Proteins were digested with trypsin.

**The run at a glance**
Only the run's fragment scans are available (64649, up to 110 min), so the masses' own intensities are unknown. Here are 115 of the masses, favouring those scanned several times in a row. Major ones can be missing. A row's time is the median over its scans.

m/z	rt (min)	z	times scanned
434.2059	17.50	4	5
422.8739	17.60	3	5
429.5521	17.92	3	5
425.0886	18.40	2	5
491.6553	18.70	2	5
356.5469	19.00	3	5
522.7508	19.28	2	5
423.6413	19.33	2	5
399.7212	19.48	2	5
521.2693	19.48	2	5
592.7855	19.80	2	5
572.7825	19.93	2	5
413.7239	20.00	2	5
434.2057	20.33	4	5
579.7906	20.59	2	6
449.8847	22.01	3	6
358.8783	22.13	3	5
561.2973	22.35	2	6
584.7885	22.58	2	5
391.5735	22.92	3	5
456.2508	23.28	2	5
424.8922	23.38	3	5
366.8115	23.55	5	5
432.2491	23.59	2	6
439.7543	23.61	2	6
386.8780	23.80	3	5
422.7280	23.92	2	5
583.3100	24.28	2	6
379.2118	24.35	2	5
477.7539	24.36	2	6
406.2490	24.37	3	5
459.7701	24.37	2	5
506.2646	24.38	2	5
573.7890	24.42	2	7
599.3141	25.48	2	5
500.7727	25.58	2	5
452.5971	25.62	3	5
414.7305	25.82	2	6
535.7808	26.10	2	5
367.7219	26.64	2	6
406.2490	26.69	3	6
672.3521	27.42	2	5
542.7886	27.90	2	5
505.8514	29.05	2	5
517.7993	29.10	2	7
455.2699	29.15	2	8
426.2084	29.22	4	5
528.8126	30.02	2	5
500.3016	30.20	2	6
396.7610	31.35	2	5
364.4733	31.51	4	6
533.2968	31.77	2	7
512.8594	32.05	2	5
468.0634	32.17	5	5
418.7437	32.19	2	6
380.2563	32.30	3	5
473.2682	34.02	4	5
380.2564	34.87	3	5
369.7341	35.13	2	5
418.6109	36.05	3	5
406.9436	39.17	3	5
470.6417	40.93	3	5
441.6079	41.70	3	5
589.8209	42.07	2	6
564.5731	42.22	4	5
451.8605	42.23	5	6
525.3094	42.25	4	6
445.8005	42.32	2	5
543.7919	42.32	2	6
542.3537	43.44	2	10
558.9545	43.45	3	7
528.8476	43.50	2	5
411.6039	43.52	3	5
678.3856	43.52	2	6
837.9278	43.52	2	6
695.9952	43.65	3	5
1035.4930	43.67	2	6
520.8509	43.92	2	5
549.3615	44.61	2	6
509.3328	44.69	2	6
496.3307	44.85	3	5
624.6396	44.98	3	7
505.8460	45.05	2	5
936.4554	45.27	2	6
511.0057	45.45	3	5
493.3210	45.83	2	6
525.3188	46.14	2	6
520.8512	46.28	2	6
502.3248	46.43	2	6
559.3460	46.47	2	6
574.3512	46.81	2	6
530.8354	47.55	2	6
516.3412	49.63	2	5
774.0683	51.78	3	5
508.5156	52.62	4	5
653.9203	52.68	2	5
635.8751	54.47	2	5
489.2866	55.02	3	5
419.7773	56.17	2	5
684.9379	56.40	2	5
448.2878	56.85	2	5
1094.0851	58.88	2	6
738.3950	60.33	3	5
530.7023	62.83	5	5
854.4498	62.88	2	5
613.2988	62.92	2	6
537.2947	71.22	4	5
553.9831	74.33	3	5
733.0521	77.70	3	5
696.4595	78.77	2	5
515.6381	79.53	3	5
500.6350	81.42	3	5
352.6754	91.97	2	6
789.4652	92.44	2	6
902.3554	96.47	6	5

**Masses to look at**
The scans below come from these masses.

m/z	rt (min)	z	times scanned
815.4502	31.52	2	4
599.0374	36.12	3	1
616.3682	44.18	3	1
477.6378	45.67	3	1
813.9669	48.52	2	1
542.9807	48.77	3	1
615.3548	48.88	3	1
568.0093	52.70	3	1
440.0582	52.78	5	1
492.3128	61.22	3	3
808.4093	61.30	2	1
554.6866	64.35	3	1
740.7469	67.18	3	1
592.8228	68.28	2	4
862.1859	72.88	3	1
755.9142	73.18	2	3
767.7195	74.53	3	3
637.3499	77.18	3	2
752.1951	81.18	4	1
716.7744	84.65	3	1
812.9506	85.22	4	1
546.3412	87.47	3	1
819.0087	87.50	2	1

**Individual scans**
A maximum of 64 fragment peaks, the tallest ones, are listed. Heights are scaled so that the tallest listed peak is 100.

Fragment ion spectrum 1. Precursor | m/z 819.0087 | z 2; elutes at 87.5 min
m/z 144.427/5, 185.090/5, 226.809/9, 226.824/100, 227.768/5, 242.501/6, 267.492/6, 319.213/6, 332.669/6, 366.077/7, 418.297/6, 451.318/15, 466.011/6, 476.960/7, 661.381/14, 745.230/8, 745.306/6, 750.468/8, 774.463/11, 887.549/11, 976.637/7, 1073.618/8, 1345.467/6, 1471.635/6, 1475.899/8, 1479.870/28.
Identified fragments: 418.297 = b1, 451.318 = y1, 661.381 = b3, 750.468 = y4, 774.463 = b4, 887.549 = b5, 976.637 = y6, 1073.618 = b7
First choice: (tmtpro)-LQDIIGELK(tmtpro)
How sure: highly likely

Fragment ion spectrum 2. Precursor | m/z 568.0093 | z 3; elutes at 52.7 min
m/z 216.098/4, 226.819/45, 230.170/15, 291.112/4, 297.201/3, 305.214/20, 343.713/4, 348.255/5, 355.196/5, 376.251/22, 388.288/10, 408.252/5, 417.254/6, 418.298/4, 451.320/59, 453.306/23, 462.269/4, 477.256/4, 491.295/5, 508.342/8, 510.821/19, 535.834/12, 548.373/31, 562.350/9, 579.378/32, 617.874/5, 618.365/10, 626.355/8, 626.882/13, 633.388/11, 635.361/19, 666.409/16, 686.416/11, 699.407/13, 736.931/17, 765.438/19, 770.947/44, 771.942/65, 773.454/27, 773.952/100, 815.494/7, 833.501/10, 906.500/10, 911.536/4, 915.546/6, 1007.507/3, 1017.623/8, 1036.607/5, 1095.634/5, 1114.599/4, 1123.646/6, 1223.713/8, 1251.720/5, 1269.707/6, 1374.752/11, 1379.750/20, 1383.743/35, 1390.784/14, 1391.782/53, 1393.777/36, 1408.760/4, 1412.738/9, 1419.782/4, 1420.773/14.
Identified fragments: 305.214 = intact tag, 343.713 = b3-NH3++, 418.298 = b1, 451.320 = y1, 462.269 = b5++, 491.295 = y6-H2O++, 562.350 = y2-NH3, 579.378 = y2, 626.355 = b8++, 666.409 = y3, 686.416 = b3-NH3, 906.500 = b5-NH3, 1036.607 = b6, 1123.646 = b7
First choice: (tmtpro)-LREYGLSQK(tmtpro)
How sure: almost certain

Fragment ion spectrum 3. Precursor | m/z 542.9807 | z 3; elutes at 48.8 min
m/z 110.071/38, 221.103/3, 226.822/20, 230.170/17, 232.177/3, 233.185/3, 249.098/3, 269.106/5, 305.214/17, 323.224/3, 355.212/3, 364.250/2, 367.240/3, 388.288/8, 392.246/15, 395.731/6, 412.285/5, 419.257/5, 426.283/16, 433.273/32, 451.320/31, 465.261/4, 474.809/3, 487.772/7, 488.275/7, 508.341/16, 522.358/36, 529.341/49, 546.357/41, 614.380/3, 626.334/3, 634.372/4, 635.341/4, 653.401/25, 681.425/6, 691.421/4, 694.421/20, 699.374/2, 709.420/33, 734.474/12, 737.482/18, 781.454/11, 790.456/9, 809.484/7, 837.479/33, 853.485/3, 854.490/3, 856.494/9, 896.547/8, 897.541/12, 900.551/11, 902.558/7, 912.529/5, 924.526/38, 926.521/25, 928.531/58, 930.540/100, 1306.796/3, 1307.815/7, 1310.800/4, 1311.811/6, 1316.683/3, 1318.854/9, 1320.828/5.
Identified fragments: 110.071 = immonium H, 305.214 = intact tag, 395.731 = y4++, 433.273 = b1, 451.320 = y1, 487.772 = b5++, 488.275 = b5++ isotope, 522.358 = y2, 546.357 = b2, 653.401 = y3, 681.425 = a3, 709.420 = b3, 790.456 = y4, 809.484 = a4, 837.479 = b4
First choice: (tmtpro)-QLYQHMAK(tmtpro)
How sure: almost certain

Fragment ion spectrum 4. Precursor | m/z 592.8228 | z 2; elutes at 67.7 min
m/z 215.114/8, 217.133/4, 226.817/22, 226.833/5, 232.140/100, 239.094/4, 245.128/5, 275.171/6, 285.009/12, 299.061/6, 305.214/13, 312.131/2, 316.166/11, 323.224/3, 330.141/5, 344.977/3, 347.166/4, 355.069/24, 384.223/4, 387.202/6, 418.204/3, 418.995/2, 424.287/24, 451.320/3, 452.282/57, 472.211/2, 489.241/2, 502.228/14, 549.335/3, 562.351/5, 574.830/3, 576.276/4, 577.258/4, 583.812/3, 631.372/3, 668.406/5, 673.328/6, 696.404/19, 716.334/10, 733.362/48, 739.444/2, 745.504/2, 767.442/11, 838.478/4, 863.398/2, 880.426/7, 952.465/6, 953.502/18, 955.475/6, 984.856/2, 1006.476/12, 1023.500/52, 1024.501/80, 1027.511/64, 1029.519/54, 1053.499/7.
Identified fragments: 215.114 = y2-NH3, 217.133 = int. PF-CO, 232.140 = y2, 245.128 = int. PF, 305.214 = intact tag, 316.166 = int. PFA, 330.141 = y3-NH3, 347.166 = y3, 387.202 = int. PFAA, 418.204 = y4, 424.287 = a1, 452.282 = b1, 472.211 = y5-NH3, 489.241 = y5, 502.228 = int. PFAAN(deam), 549.335 = b2, 583.812 = parent-H2O++, 668.406 = a3, 696.404 = b3, 716.334 = y7-NH3, 733.362 = y7, 739.444 = a4, 767.442 = b4, 838.478 = b5, 953.502 = b6
First choice: (tmtpro)-FPFAAN(deam)GR
How sure: almost certain

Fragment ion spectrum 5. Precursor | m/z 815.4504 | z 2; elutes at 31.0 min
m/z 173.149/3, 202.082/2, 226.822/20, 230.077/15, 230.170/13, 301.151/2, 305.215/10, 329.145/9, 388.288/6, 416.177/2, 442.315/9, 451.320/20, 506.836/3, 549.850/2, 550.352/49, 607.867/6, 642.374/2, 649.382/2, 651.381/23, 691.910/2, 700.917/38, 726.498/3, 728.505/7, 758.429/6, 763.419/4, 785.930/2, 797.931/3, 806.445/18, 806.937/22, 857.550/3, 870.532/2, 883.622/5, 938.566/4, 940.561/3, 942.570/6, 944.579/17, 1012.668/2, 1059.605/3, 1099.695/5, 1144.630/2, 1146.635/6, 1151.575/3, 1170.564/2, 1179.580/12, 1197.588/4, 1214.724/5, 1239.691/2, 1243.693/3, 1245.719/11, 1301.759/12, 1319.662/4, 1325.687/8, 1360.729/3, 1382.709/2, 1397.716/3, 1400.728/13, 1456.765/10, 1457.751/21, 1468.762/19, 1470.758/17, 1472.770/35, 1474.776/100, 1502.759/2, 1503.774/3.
Identified fragments: 202.082 = a2, 230.077 = b2, 301.151 = a3, 305.215 = intact tag, 329.145 = b3, 416.177 = b4, 451.320 = y1, 550.352 = y4++, 607.867 = y5++, 642.374 = y6-H2O++, 649.382 = int. SEK(tmtpro), 651.381 = y6++, 691.910 = y7-H2O++, 700.917 = y7++, 758.429 = y8++, 806.445 = parent-H2O++, 806.937 = parent-NH3++, 883.622 = y2, 1012.668 = y3, 1099.695 = y4, 1179.580 = b8, 1214.724 = y5, 1301.759 = y6
First choice: NDVSDSEK(tmtpro)K(tmtpro)
How sure: almost certain

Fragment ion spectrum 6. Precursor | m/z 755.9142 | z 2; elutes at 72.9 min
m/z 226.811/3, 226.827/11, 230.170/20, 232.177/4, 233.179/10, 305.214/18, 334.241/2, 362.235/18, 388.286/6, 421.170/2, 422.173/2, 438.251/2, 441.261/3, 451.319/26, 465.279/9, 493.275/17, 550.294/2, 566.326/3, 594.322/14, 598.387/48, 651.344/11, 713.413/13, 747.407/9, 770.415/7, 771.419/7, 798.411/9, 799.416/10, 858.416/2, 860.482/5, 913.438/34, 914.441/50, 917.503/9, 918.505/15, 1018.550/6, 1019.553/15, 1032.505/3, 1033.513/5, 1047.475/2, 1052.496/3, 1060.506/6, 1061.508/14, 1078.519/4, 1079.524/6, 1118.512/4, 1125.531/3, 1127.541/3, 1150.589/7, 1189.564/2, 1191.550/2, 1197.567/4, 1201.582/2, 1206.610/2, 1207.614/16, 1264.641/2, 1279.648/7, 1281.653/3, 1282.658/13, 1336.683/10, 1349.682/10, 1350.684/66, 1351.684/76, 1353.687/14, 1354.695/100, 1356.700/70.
Identified fragments: 305.214 = intact tag, 334.241 = a1, 362.235 = b1, 421.170 = int. TGFD, 451.319 = y1, 465.279 = a2, 493.275 = b2, 566.326 = a3, 594.322 = b3, 598.387 = y2, 651.344 = b4, 713.413 = y3, 747.407 = parent-NH3++, 770.415 = a5, 798.411 = b5, 860.482 = y4, 913.438 = b6, 917.503 = y5, 1018.550 = y6, 1032.505 = a7, 1060.506 = b7
First choice: (tmtpro)-GMTGFDFK(tmtpro)
How sure: almost certain

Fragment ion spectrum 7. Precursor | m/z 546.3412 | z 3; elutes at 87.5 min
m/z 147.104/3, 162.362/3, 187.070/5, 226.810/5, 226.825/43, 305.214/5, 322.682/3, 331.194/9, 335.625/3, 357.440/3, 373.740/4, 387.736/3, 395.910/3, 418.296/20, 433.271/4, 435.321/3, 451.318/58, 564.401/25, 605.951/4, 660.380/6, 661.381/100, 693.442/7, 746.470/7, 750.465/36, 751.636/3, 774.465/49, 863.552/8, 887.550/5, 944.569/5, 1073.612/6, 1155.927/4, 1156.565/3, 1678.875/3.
Same neutral mass as scan 1, at another charge and at about the same time. The peaks in common include that scan's b1, b3, b4, b5, b7, y1 and y4.
Identified fragments: 187.070 = int. GE, 305.214 = intact tag, 418.296 = b1, 451.318 = y1, 564.401 = y2, 661.381 = b3, 693.442 = y3, 746.470 = a4, 750.465 = y4, 774.465 = b4, 863.552 = y5, 887.550 = b5, 944.569 = b6, 1073.612 = b7
First choice: (tmtpro)-LQDIIGELK(tmtpro)
How sure: almost certain

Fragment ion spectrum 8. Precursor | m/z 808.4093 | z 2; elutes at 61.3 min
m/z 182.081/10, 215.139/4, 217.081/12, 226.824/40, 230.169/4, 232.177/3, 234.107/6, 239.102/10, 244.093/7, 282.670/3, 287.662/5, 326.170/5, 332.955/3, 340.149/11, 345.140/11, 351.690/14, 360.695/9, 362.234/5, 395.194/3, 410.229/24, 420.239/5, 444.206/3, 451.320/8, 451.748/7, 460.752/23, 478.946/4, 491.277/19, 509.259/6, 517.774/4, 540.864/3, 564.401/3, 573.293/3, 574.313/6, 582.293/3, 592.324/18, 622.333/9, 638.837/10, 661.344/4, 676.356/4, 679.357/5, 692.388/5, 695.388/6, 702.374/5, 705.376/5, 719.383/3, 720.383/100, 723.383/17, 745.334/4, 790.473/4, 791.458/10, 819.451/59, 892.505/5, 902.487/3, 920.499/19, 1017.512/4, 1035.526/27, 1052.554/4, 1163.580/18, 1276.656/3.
Identified fragments: 182.081 = y1, 215.139 = int. LT, 217.081 = int. TD, 239.102 = y2, 244.093 = int. DQ, 340.149 = y3, 345.140 = int. TDQ, 362.234 = b1, 444.206 = int. QVTD, 491.277 = b2, 574.313 = b3-H2O, 592.324 = b3, 692.388 = a4, 702.374 = b4-H2O, 720.383 = b4, 791.458 = a5, 819.451 = b5, 892.505 = a6, 902.487 = b6-H2O, 920.499 = b6, 1017.512 = b7-H2O, 1035.526 = b7, 1163.580 = b8, 1276.656 = b9
First choice: (tmtpro)-GETQVTDQLTGY
How sure: almost certain

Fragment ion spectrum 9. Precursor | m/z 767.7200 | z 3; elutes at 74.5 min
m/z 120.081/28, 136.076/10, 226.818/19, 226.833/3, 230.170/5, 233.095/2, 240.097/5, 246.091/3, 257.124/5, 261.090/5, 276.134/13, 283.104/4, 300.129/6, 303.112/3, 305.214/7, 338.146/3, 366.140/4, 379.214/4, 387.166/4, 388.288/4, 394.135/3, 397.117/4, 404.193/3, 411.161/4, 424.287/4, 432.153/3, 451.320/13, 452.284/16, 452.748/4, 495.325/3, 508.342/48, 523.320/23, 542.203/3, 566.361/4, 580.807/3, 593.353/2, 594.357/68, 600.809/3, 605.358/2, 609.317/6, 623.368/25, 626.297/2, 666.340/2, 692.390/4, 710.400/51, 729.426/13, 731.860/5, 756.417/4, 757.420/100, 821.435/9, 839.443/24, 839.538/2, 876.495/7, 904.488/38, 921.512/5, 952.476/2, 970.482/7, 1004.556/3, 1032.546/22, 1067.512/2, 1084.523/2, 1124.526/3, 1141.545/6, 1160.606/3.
Identified fragments: no ion series assigned
First choice: no peptide assigned

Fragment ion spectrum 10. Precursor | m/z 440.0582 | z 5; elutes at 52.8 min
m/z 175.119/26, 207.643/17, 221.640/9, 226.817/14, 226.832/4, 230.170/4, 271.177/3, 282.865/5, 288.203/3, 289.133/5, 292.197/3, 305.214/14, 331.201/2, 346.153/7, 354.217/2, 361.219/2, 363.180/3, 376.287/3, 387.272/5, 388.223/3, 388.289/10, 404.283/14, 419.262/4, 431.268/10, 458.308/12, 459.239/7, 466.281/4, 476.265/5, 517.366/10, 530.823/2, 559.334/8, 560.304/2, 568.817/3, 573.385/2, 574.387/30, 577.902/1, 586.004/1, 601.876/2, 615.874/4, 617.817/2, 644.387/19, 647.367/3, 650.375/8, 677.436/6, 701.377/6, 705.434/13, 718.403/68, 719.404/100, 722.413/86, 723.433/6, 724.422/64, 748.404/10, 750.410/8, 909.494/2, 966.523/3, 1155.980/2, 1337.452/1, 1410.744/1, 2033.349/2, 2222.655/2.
Identified fragments: 175.119 = y1, 221.640 = b1++, 271.177 = y2-NH3, 288.203 = y2, 292.197 = b2+++, 305.214 = intact tag, 354.217 = b4+++, 387.272 = y3, 458.308 = y4, 530.823 = b4++, 559.334 = b5++, 560.304 = y10-NH3++, 568.817 = y10++, 615.874 = b6++, 617.817 = y11-NH3++, 644.387 = y5, 966.523 = y8
First choice: (tmtpro)-HK(tmtpro)ADGIGHQWAVLR
How sure: almost certain

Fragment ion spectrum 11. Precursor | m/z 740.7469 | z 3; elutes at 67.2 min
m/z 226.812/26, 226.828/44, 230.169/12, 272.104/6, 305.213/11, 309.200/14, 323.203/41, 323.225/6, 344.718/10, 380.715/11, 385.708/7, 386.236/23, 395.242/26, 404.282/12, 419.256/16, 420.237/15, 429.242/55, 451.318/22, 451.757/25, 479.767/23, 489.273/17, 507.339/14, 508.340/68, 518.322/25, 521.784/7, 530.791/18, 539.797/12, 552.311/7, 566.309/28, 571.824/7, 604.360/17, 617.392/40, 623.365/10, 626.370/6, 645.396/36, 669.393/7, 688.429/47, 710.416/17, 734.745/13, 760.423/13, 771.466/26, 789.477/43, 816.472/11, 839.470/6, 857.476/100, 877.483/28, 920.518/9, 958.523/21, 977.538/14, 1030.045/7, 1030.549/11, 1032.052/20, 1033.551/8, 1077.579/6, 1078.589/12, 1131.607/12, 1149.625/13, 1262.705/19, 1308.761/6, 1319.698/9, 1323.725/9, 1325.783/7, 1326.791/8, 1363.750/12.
Identified fragments: 305.213 = intact tag, 323.203 = y3++, 380.715 = y4++, 419.256 = b1, 420.237 = y5-H2O++, 429.242 = y5++, 451.318 = y1, 479.767 = y6++, 508.340 = y2, 518.322 = b2, 571.824 = y8++, 617.392 = b3, 645.396 = y3, 688.429 = b4, 734.745 = parent-H2O+++, 760.423 = y4, 771.466 = b5-H2O, 789.477 = b5, 839.470 = y5-H2O, 857.476 = y5, 920.518 = b6, 958.523 = y6, 977.538 = b7, 1078.589 = b8, 1131.607 = b9-H2O, 1149.625 = b9, 1262.705 = b10, 1363.750 = b11
First choice: (tmtpro)-NVVATMGTALTPDHGK(tmtpro)
How sure: almost certain

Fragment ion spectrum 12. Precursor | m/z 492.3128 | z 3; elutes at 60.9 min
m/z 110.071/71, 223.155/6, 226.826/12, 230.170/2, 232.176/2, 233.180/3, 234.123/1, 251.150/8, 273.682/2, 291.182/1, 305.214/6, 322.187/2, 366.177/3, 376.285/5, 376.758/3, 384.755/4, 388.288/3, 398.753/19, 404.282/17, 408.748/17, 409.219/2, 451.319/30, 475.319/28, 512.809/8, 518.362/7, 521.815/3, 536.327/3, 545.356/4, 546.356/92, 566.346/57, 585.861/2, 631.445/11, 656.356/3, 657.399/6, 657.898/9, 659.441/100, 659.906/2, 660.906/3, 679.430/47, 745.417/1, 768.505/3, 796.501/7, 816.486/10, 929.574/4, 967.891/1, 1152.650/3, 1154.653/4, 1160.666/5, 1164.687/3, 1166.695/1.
Identified fragments: 110.071 = immonium H, 223.155 = int. LH-CO, 251.150 = int. LH, 305.214 = intact tag, 322.187 = int. ALH, 366.177 = int. HLD, 376.285 = a1, 398.753 = b5++, 404.282 = b1, 408.748 = y4++, 451.319 = y1, 475.319 = b2, 512.809 = b7++, 518.362 = a3, 536.327 = y7++, 546.356 = b3, 566.346 = y2, 631.445 = a4, 659.441 = b4, 679.430 = y3, 768.505 = a5, 796.501 = b5, 816.486 = y4, 929.574 = y5
First choice: (tmtpro)-VAALHLDK(tmtpro)
How sure: almost certain

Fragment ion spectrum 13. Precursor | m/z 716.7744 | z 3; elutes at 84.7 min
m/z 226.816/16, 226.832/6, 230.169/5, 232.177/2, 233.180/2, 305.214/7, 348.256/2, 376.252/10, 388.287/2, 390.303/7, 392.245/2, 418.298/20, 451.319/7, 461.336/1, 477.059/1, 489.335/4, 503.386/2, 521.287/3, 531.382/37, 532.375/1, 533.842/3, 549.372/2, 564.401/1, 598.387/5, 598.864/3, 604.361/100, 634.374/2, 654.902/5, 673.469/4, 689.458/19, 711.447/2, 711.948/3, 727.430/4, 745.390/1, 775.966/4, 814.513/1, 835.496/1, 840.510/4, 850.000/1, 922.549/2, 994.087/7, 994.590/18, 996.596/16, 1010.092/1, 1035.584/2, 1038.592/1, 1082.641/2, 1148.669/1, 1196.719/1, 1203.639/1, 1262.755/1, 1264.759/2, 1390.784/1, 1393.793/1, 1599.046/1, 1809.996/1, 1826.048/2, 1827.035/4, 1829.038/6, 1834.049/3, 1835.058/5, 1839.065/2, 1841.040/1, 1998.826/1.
Identified fragments: 305.214 = intact tag, 392.245 = b1, 451.319 = y1, 521.287 = b2, 533.842 = b4++, 598.387 = y2, 634.374 = b3, 654.902 = b6++, 711.447 = b7++, 711.948 = b7++ isotope, 727.430 = y3, 775.966 = b8++, 814.513 = y8++, 840.510 = y4, 1082.641 = y6
First choice: (tmtpro)-SEIK(tmtpro)ELLEFK(tmtpro)
How sure: highly likely

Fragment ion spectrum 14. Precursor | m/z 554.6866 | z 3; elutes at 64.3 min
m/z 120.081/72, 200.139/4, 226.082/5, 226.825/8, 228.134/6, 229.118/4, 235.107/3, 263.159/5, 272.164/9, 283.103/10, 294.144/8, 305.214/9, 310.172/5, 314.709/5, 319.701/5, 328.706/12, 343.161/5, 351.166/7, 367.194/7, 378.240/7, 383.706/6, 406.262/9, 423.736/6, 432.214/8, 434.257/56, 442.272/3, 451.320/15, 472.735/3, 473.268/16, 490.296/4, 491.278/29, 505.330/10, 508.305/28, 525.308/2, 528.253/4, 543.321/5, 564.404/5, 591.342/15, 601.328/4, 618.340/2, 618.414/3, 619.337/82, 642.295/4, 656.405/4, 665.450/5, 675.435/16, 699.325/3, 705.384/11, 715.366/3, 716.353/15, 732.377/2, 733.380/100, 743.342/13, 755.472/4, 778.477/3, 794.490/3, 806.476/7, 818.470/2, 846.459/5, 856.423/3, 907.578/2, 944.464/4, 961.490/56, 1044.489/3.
Identified fragments: 263.159 = b2-H2O++, 272.164 = b2++, 305.214 = intact tag, 319.701 = b3-H2O++, 328.706 = b3++, 378.240 = b4++, 442.272 = b1, 451.320 = y1, 490.296 = b6-H2O++, 525.308 = b2-H2O, 543.321 = b2, 564.404 = y2, 656.405 = b3, 665.450 = y3, 755.472 = b4, 794.490 = y4, 907.578 = y5
First choice: (tmtpro)-HTLVLETIK(tmtpro)
How sure: highly likely
Looks chimeric with: (tmtpro)-TVLGMITNSHER (3+, m/z 554.64): 505.330 = b2, 528.253 = y4, 618.414 = b3, 642.295 = y5, 675.435 = b4, 743.342 = y6, 806.476 = b5, 856.423 = y7, 1044.489 = y9

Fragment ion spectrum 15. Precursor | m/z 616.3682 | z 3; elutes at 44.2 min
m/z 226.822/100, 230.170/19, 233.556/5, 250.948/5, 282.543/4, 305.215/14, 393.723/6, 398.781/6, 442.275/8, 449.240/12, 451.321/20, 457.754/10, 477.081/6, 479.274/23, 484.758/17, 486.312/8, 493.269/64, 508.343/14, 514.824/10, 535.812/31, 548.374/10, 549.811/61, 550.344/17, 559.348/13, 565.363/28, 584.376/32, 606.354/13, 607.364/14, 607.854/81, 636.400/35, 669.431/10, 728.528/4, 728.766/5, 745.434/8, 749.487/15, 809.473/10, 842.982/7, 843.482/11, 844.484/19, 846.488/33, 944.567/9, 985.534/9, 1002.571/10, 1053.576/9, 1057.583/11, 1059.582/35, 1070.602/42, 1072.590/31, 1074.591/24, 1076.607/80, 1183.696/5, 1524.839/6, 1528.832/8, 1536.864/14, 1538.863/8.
Identified fragments: 305.215 = intact tag, 393.723 = b4++, 449.240 = b6-NH3++, 451.321 = y1, 457.754 = b6++, 484.758 = b7-NH3++, 493.269 = b7++, 508.343 = y2, 549.811 = b8++, 565.363 = y3, 606.354 = b9++, 636.400 = y4, 749.487 = y5, 985.534 = b7
First choice: (tmtpro)-RMGHAGAIIAGGK(tmtpro)
How sure: almost certain

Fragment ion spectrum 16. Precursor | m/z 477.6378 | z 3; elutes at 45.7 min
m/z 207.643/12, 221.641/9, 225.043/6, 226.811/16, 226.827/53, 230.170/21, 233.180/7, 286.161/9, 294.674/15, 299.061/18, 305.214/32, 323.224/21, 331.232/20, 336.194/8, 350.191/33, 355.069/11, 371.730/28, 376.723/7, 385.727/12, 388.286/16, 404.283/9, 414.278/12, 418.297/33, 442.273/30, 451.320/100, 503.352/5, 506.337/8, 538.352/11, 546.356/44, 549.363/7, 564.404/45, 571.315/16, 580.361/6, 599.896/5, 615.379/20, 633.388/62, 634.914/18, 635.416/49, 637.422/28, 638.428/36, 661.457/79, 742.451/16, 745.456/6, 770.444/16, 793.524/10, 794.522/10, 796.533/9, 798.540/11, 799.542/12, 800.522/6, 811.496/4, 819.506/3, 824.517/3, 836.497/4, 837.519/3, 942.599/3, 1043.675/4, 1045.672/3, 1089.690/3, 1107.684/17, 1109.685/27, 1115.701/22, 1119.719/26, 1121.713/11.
Identified fragments: 305.214 = intact tag, 331.232 = y3++, 376.723 = b4-H2O++, 385.727 = b4++, 418.297 = b1, 451.320 = y1, 546.356 = b2, 564.404 = y2, 615.379 = b3-H2O, 633.388 = b3, 661.457 = y3, 742.451 = a4, 770.444 = b4
First choice: (tmtpro)-LQSHPLK(tmtpro)
How sure: almost certain

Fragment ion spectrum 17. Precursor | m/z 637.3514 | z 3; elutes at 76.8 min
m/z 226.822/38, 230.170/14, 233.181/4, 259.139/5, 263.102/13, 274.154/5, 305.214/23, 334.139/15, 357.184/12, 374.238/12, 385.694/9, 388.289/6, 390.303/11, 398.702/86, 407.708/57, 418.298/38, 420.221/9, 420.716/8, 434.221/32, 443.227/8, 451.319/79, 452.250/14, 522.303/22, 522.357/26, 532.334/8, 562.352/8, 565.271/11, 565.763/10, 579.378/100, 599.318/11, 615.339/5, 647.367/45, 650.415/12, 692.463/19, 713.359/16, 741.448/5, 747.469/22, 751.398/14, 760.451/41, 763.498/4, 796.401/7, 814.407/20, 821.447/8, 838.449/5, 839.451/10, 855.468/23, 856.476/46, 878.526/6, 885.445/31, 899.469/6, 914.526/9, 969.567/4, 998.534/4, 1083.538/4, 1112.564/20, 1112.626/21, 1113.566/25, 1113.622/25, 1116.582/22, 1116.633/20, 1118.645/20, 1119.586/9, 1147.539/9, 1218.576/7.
Identified fragments: 305.214 = intact tag, 334.139 = int. AFD, 451.319 = y1, 452.250 = b1, 522.357 = y2, 562.352 = y3-NH3, 579.378 = y3, 599.318 = b2, 692.463 = y4, 713.359 = b3, 763.498 = y5, 796.401 = b4-H2O, 814.407 = b4, 821.447 = b5-CH4SO, 878.526 = y6, 885.445 = b5, 1083.538 = b7-CH4SO, 1147.539 = b7, 1218.576 = b8
First choice: (tmtpro)-M(ox)FNTAFDALGAK(tmtpro)
How sure: almost certain
Looks chimeric with: (tmtpro)-NLDLPGFTPAQK(tmtpro) (3+, m/z 637.04): 647.367 = b3, 650.415 = y3, 747.469 = y4, 760.451 = b4, 914.526 = b6

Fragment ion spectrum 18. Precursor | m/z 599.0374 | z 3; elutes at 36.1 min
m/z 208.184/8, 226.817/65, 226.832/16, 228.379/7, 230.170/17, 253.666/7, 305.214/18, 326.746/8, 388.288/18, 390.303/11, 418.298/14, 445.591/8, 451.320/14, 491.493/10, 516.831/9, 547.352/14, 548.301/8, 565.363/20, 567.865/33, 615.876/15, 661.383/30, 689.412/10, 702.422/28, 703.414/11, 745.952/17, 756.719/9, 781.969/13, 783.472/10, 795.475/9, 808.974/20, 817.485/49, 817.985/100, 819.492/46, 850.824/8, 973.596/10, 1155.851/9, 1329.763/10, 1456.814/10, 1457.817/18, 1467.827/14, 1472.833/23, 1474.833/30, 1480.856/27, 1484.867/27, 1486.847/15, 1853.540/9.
Identified fragments: 305.214 = intact tag, 390.303 = a1, 418.298 = b1, 451.320 = y1, 547.352 = b4++, 565.363 = y2, 567.865 = y4++, 615.876 = b5++, 661.383 = b3, 689.412 = y6++, 702.422 = y3
First choice: (tmtpro)-IQDK(tmtpro)HNK(tmtpro)
How sure: almost certain

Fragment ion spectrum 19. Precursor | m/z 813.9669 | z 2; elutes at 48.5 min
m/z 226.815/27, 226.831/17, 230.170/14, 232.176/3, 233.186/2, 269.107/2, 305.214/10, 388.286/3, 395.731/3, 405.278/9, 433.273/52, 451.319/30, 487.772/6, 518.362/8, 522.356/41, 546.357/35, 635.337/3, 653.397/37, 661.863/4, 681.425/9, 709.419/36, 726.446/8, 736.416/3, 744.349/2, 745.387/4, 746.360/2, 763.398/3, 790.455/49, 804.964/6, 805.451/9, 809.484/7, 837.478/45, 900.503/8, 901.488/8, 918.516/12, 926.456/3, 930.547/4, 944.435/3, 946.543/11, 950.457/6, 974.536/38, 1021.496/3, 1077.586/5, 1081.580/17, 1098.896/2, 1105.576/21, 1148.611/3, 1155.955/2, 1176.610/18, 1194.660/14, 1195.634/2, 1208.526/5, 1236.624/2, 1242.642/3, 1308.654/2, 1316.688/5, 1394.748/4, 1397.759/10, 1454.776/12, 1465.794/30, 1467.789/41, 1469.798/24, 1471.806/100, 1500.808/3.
Same neutral mass as scan 3, at another charge and at about the same time. Recurring here: that scan's b3, b4, b5++, y1, y2, y3, y4 and y4++.
Identified fragments: 269.107 = int. HM, 305.214 = intact tag, 395.731 = y4++, 405.278 = a1, 433.273 = b1, 451.319 = y1, 487.772 = b5++, 518.362 = a2, 522.356 = y2, 546.357 = b2, 653.397 = y3, 681.425 = a3, 709.419 = b3, 790.455 = y4, 804.964 = parent-H2O++, 805.451 = parent-NH3++, 809.484 = a4, 837.478 = b4, 901.488 = y5-NH3, 918.516 = y5, 946.543 = a5, 974.536 = b5, 1077.586 = a6, 1081.580 = y6, 1105.576 = b6, 1176.610 = b7, 1194.660 = y7
First choice: (tmtpro)-QLYQHMAK(tmtpro)
How sure: almost certain

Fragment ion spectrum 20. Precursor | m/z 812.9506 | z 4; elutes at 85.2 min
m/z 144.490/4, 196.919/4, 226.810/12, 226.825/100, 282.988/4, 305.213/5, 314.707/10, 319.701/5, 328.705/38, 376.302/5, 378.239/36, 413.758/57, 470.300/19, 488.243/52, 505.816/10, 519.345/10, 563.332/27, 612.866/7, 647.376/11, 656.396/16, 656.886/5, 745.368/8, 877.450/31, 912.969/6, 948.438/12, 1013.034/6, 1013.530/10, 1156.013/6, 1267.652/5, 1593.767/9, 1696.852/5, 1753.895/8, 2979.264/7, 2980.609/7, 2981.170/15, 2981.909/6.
Identified fragments: 305.213 = intact tag, 319.701 = b3-H2O++, 328.705 = b3++, 378.239 = b4++, 413.758 = b5++, 470.300 = b6++, 488.243 = y4, 505.816 = b7++, 519.345 = b2, 563.332 = b8++, 612.866 = b9++, 647.376 = b10-H2O++, 656.396 = b3, 877.450 = y12++, 912.969 = y13++, 948.438 = y8, 1013.034 = y15++, 1013.530 = y15++ isotope, 1753.895 = y12
First choice: (tmtpro)-ITHVALADVSLAPFEK(tmtpro)PFTDPSER
How sure: almost certain

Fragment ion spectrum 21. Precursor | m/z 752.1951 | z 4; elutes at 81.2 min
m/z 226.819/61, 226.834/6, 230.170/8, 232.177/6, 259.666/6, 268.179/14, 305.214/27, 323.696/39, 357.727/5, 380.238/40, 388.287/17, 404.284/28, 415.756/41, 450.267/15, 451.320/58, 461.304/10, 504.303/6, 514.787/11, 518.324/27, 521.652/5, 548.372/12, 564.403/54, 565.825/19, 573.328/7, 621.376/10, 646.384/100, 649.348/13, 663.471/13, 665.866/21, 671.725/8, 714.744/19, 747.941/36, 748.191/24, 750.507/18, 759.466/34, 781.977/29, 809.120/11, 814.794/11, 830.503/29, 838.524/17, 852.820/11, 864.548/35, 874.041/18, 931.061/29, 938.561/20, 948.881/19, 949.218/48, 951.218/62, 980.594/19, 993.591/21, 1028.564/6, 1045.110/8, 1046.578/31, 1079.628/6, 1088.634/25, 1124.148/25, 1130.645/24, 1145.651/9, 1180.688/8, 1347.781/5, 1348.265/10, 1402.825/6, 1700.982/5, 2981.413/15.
Identified fragments: 305.214 = intact tag, 404.284 = b1, 451.320 = y1, 518.324 = b2, 521.652 = y8+++, 564.403 = y2, 565.825 = y7++, 646.384 = b3, 663.471 = y3, 671.725 = b13+++, 714.744 = b14+++, 747.941 = parent-NH3++++, 748.191 = parent-NH3++++ isotope, 750.507 = y4, 759.466 = b4, 781.977 = y8++, 814.794 = b17+++, 830.503 = b5, 838.524 = y9++, 864.548 = y5, 874.041 = y10++, 931.061 = y11++, 938.561 = b12++, 980.594 = y12++, 993.591 = y6, 1028.564 = b7-H2O, 1045.110 = y13++, 1046.578 = b7, 1079.628 = y14-H2O++, 1088.634 = y14++, 1124.148 = y15++, 1130.645 = y7, 1145.651 = b8, 1180.688 = y16++
First choice: (tmtpro)-VNQLASEVNALK(tmtpro)HENSVLK(tmtpro)
How sure: almost certain

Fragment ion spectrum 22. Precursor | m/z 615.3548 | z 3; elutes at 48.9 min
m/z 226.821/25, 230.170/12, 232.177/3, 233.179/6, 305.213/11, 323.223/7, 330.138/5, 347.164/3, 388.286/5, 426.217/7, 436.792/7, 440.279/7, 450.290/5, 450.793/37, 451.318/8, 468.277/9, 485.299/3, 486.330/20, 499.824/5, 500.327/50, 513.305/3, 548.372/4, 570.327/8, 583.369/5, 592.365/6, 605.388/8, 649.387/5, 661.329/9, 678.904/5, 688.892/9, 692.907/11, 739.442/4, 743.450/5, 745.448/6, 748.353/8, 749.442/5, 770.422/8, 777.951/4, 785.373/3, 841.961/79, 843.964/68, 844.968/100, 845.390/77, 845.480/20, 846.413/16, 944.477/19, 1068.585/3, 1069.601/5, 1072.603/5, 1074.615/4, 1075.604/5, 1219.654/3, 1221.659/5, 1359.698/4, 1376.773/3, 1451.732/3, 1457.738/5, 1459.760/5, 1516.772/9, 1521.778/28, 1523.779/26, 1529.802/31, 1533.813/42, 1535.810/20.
Identified fragments: 305.213 = intact tag, 330.138 = y3-NH3, 347.164 = y3, 440.279 = a1, 450.793 = b2++, 468.277 = b1, 500.327 = b3++, 583.369 = b5-H2O++, 592.365 = b5++, 649.387 = b7++, 661.329 = y7, 688.892 = y11++, 692.907 = b8++, 748.353 = y8, 749.442 = b9++, 777.951 = b10++, 944.477 = y10, 1376.773 = y11
First choice: (tmtpro)-YK(tmtpro)VPSGGSLGDR
How sure: almost certain

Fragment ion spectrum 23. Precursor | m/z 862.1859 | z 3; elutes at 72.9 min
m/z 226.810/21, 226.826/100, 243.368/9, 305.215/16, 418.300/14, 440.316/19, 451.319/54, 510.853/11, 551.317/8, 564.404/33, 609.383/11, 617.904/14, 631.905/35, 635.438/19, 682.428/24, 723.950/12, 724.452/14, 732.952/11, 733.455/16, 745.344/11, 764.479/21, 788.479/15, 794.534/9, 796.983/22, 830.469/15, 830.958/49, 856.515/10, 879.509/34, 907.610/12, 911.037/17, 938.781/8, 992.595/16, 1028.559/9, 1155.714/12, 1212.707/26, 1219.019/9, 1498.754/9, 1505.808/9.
Identified fragments: 305.215 = intact tag, 451.319 = y1, 510.853 = b4++, 564.404 = y2, 631.905 = b6++, 635.438 = y3, 682.428 = b7++, 723.950 = b8-H2O++, 724.452 = b8-H2O++ isotope, 732.952 = b8++, 733.455 = b8++ isotope, 764.479 = y4, 794.534 = b2, 796.983 = b9++, 830.469 = y12-H2O++, 830.958 = y12-NH3++, 856.515 = parent-NH3+++, 879.509 = y5, 907.610 = b3, 911.037 = b11++, 992.595 = y6
First choice: (tmtpro)-K(tmtpro)GILNQTTQLDEALK(tmtpro)
How sure: almost certain

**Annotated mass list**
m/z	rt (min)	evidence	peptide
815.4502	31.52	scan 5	NDVSDSEK(tmtpro)K(tmtpro)
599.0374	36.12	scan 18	(tmtpro)-IQDK(tmtpro)HNK(tmtpro)
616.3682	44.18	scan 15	(tmtpro)-RMGHAGAIIAGGK(tmtpro)
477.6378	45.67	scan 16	(tmtpro)-LQSHPLK(tmtpro)
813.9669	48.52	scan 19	(tmtpro)-QLYQHMAK(tmtpro)
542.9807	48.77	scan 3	(tmtpro)-QLYQHMAK(tmtpro)
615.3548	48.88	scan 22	(tmtpro)-YK(tmtpro)VPSGGSLGDR
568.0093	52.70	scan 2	(tmtpro)-LREYGLSQK(tmtpro)
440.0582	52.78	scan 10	(tmtpro)-HK(tmtpro)ADGIGHQWAVLR
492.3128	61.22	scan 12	(tmtpro)-VAALHLDK(tmtpro)
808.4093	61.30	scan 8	(tmtpro)-GETQVTDQLTGY
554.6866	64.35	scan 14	(tmtpro)-HTLVLETIK(tmtpro)
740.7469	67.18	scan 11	(tmtpro)-NVVATMGTALTPDHGK(tmtpro)
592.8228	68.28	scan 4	(tmtpro)-FPFAAN(deam)GR
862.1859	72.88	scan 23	(tmtpro)-K(tmtpro)GILNQTTQLDEALK(tmtpro)
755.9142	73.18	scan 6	(tmtpro)-GMTGFDFK(tmtpro)
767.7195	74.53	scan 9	no label
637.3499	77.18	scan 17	(tmtpro)-M(ox)FNTAFDALGAK(tmtpro)
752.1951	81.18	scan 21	(tmtpro)-VNQLASEVNALK(tmtpro)HENSVLK(tmtpro)
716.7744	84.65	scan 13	(tmtpro)-SEIK(tmtpro)ELLEFK(tmtpro)
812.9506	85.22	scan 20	(tmtpro)-ITHVALADVSLAPFEK(tmtpro)PFTDPSER
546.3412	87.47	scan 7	(tmtpro)-LQDIIGELK(tmtpro)
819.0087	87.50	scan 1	(tmtpro)-LQDIIGELK(tmtpro)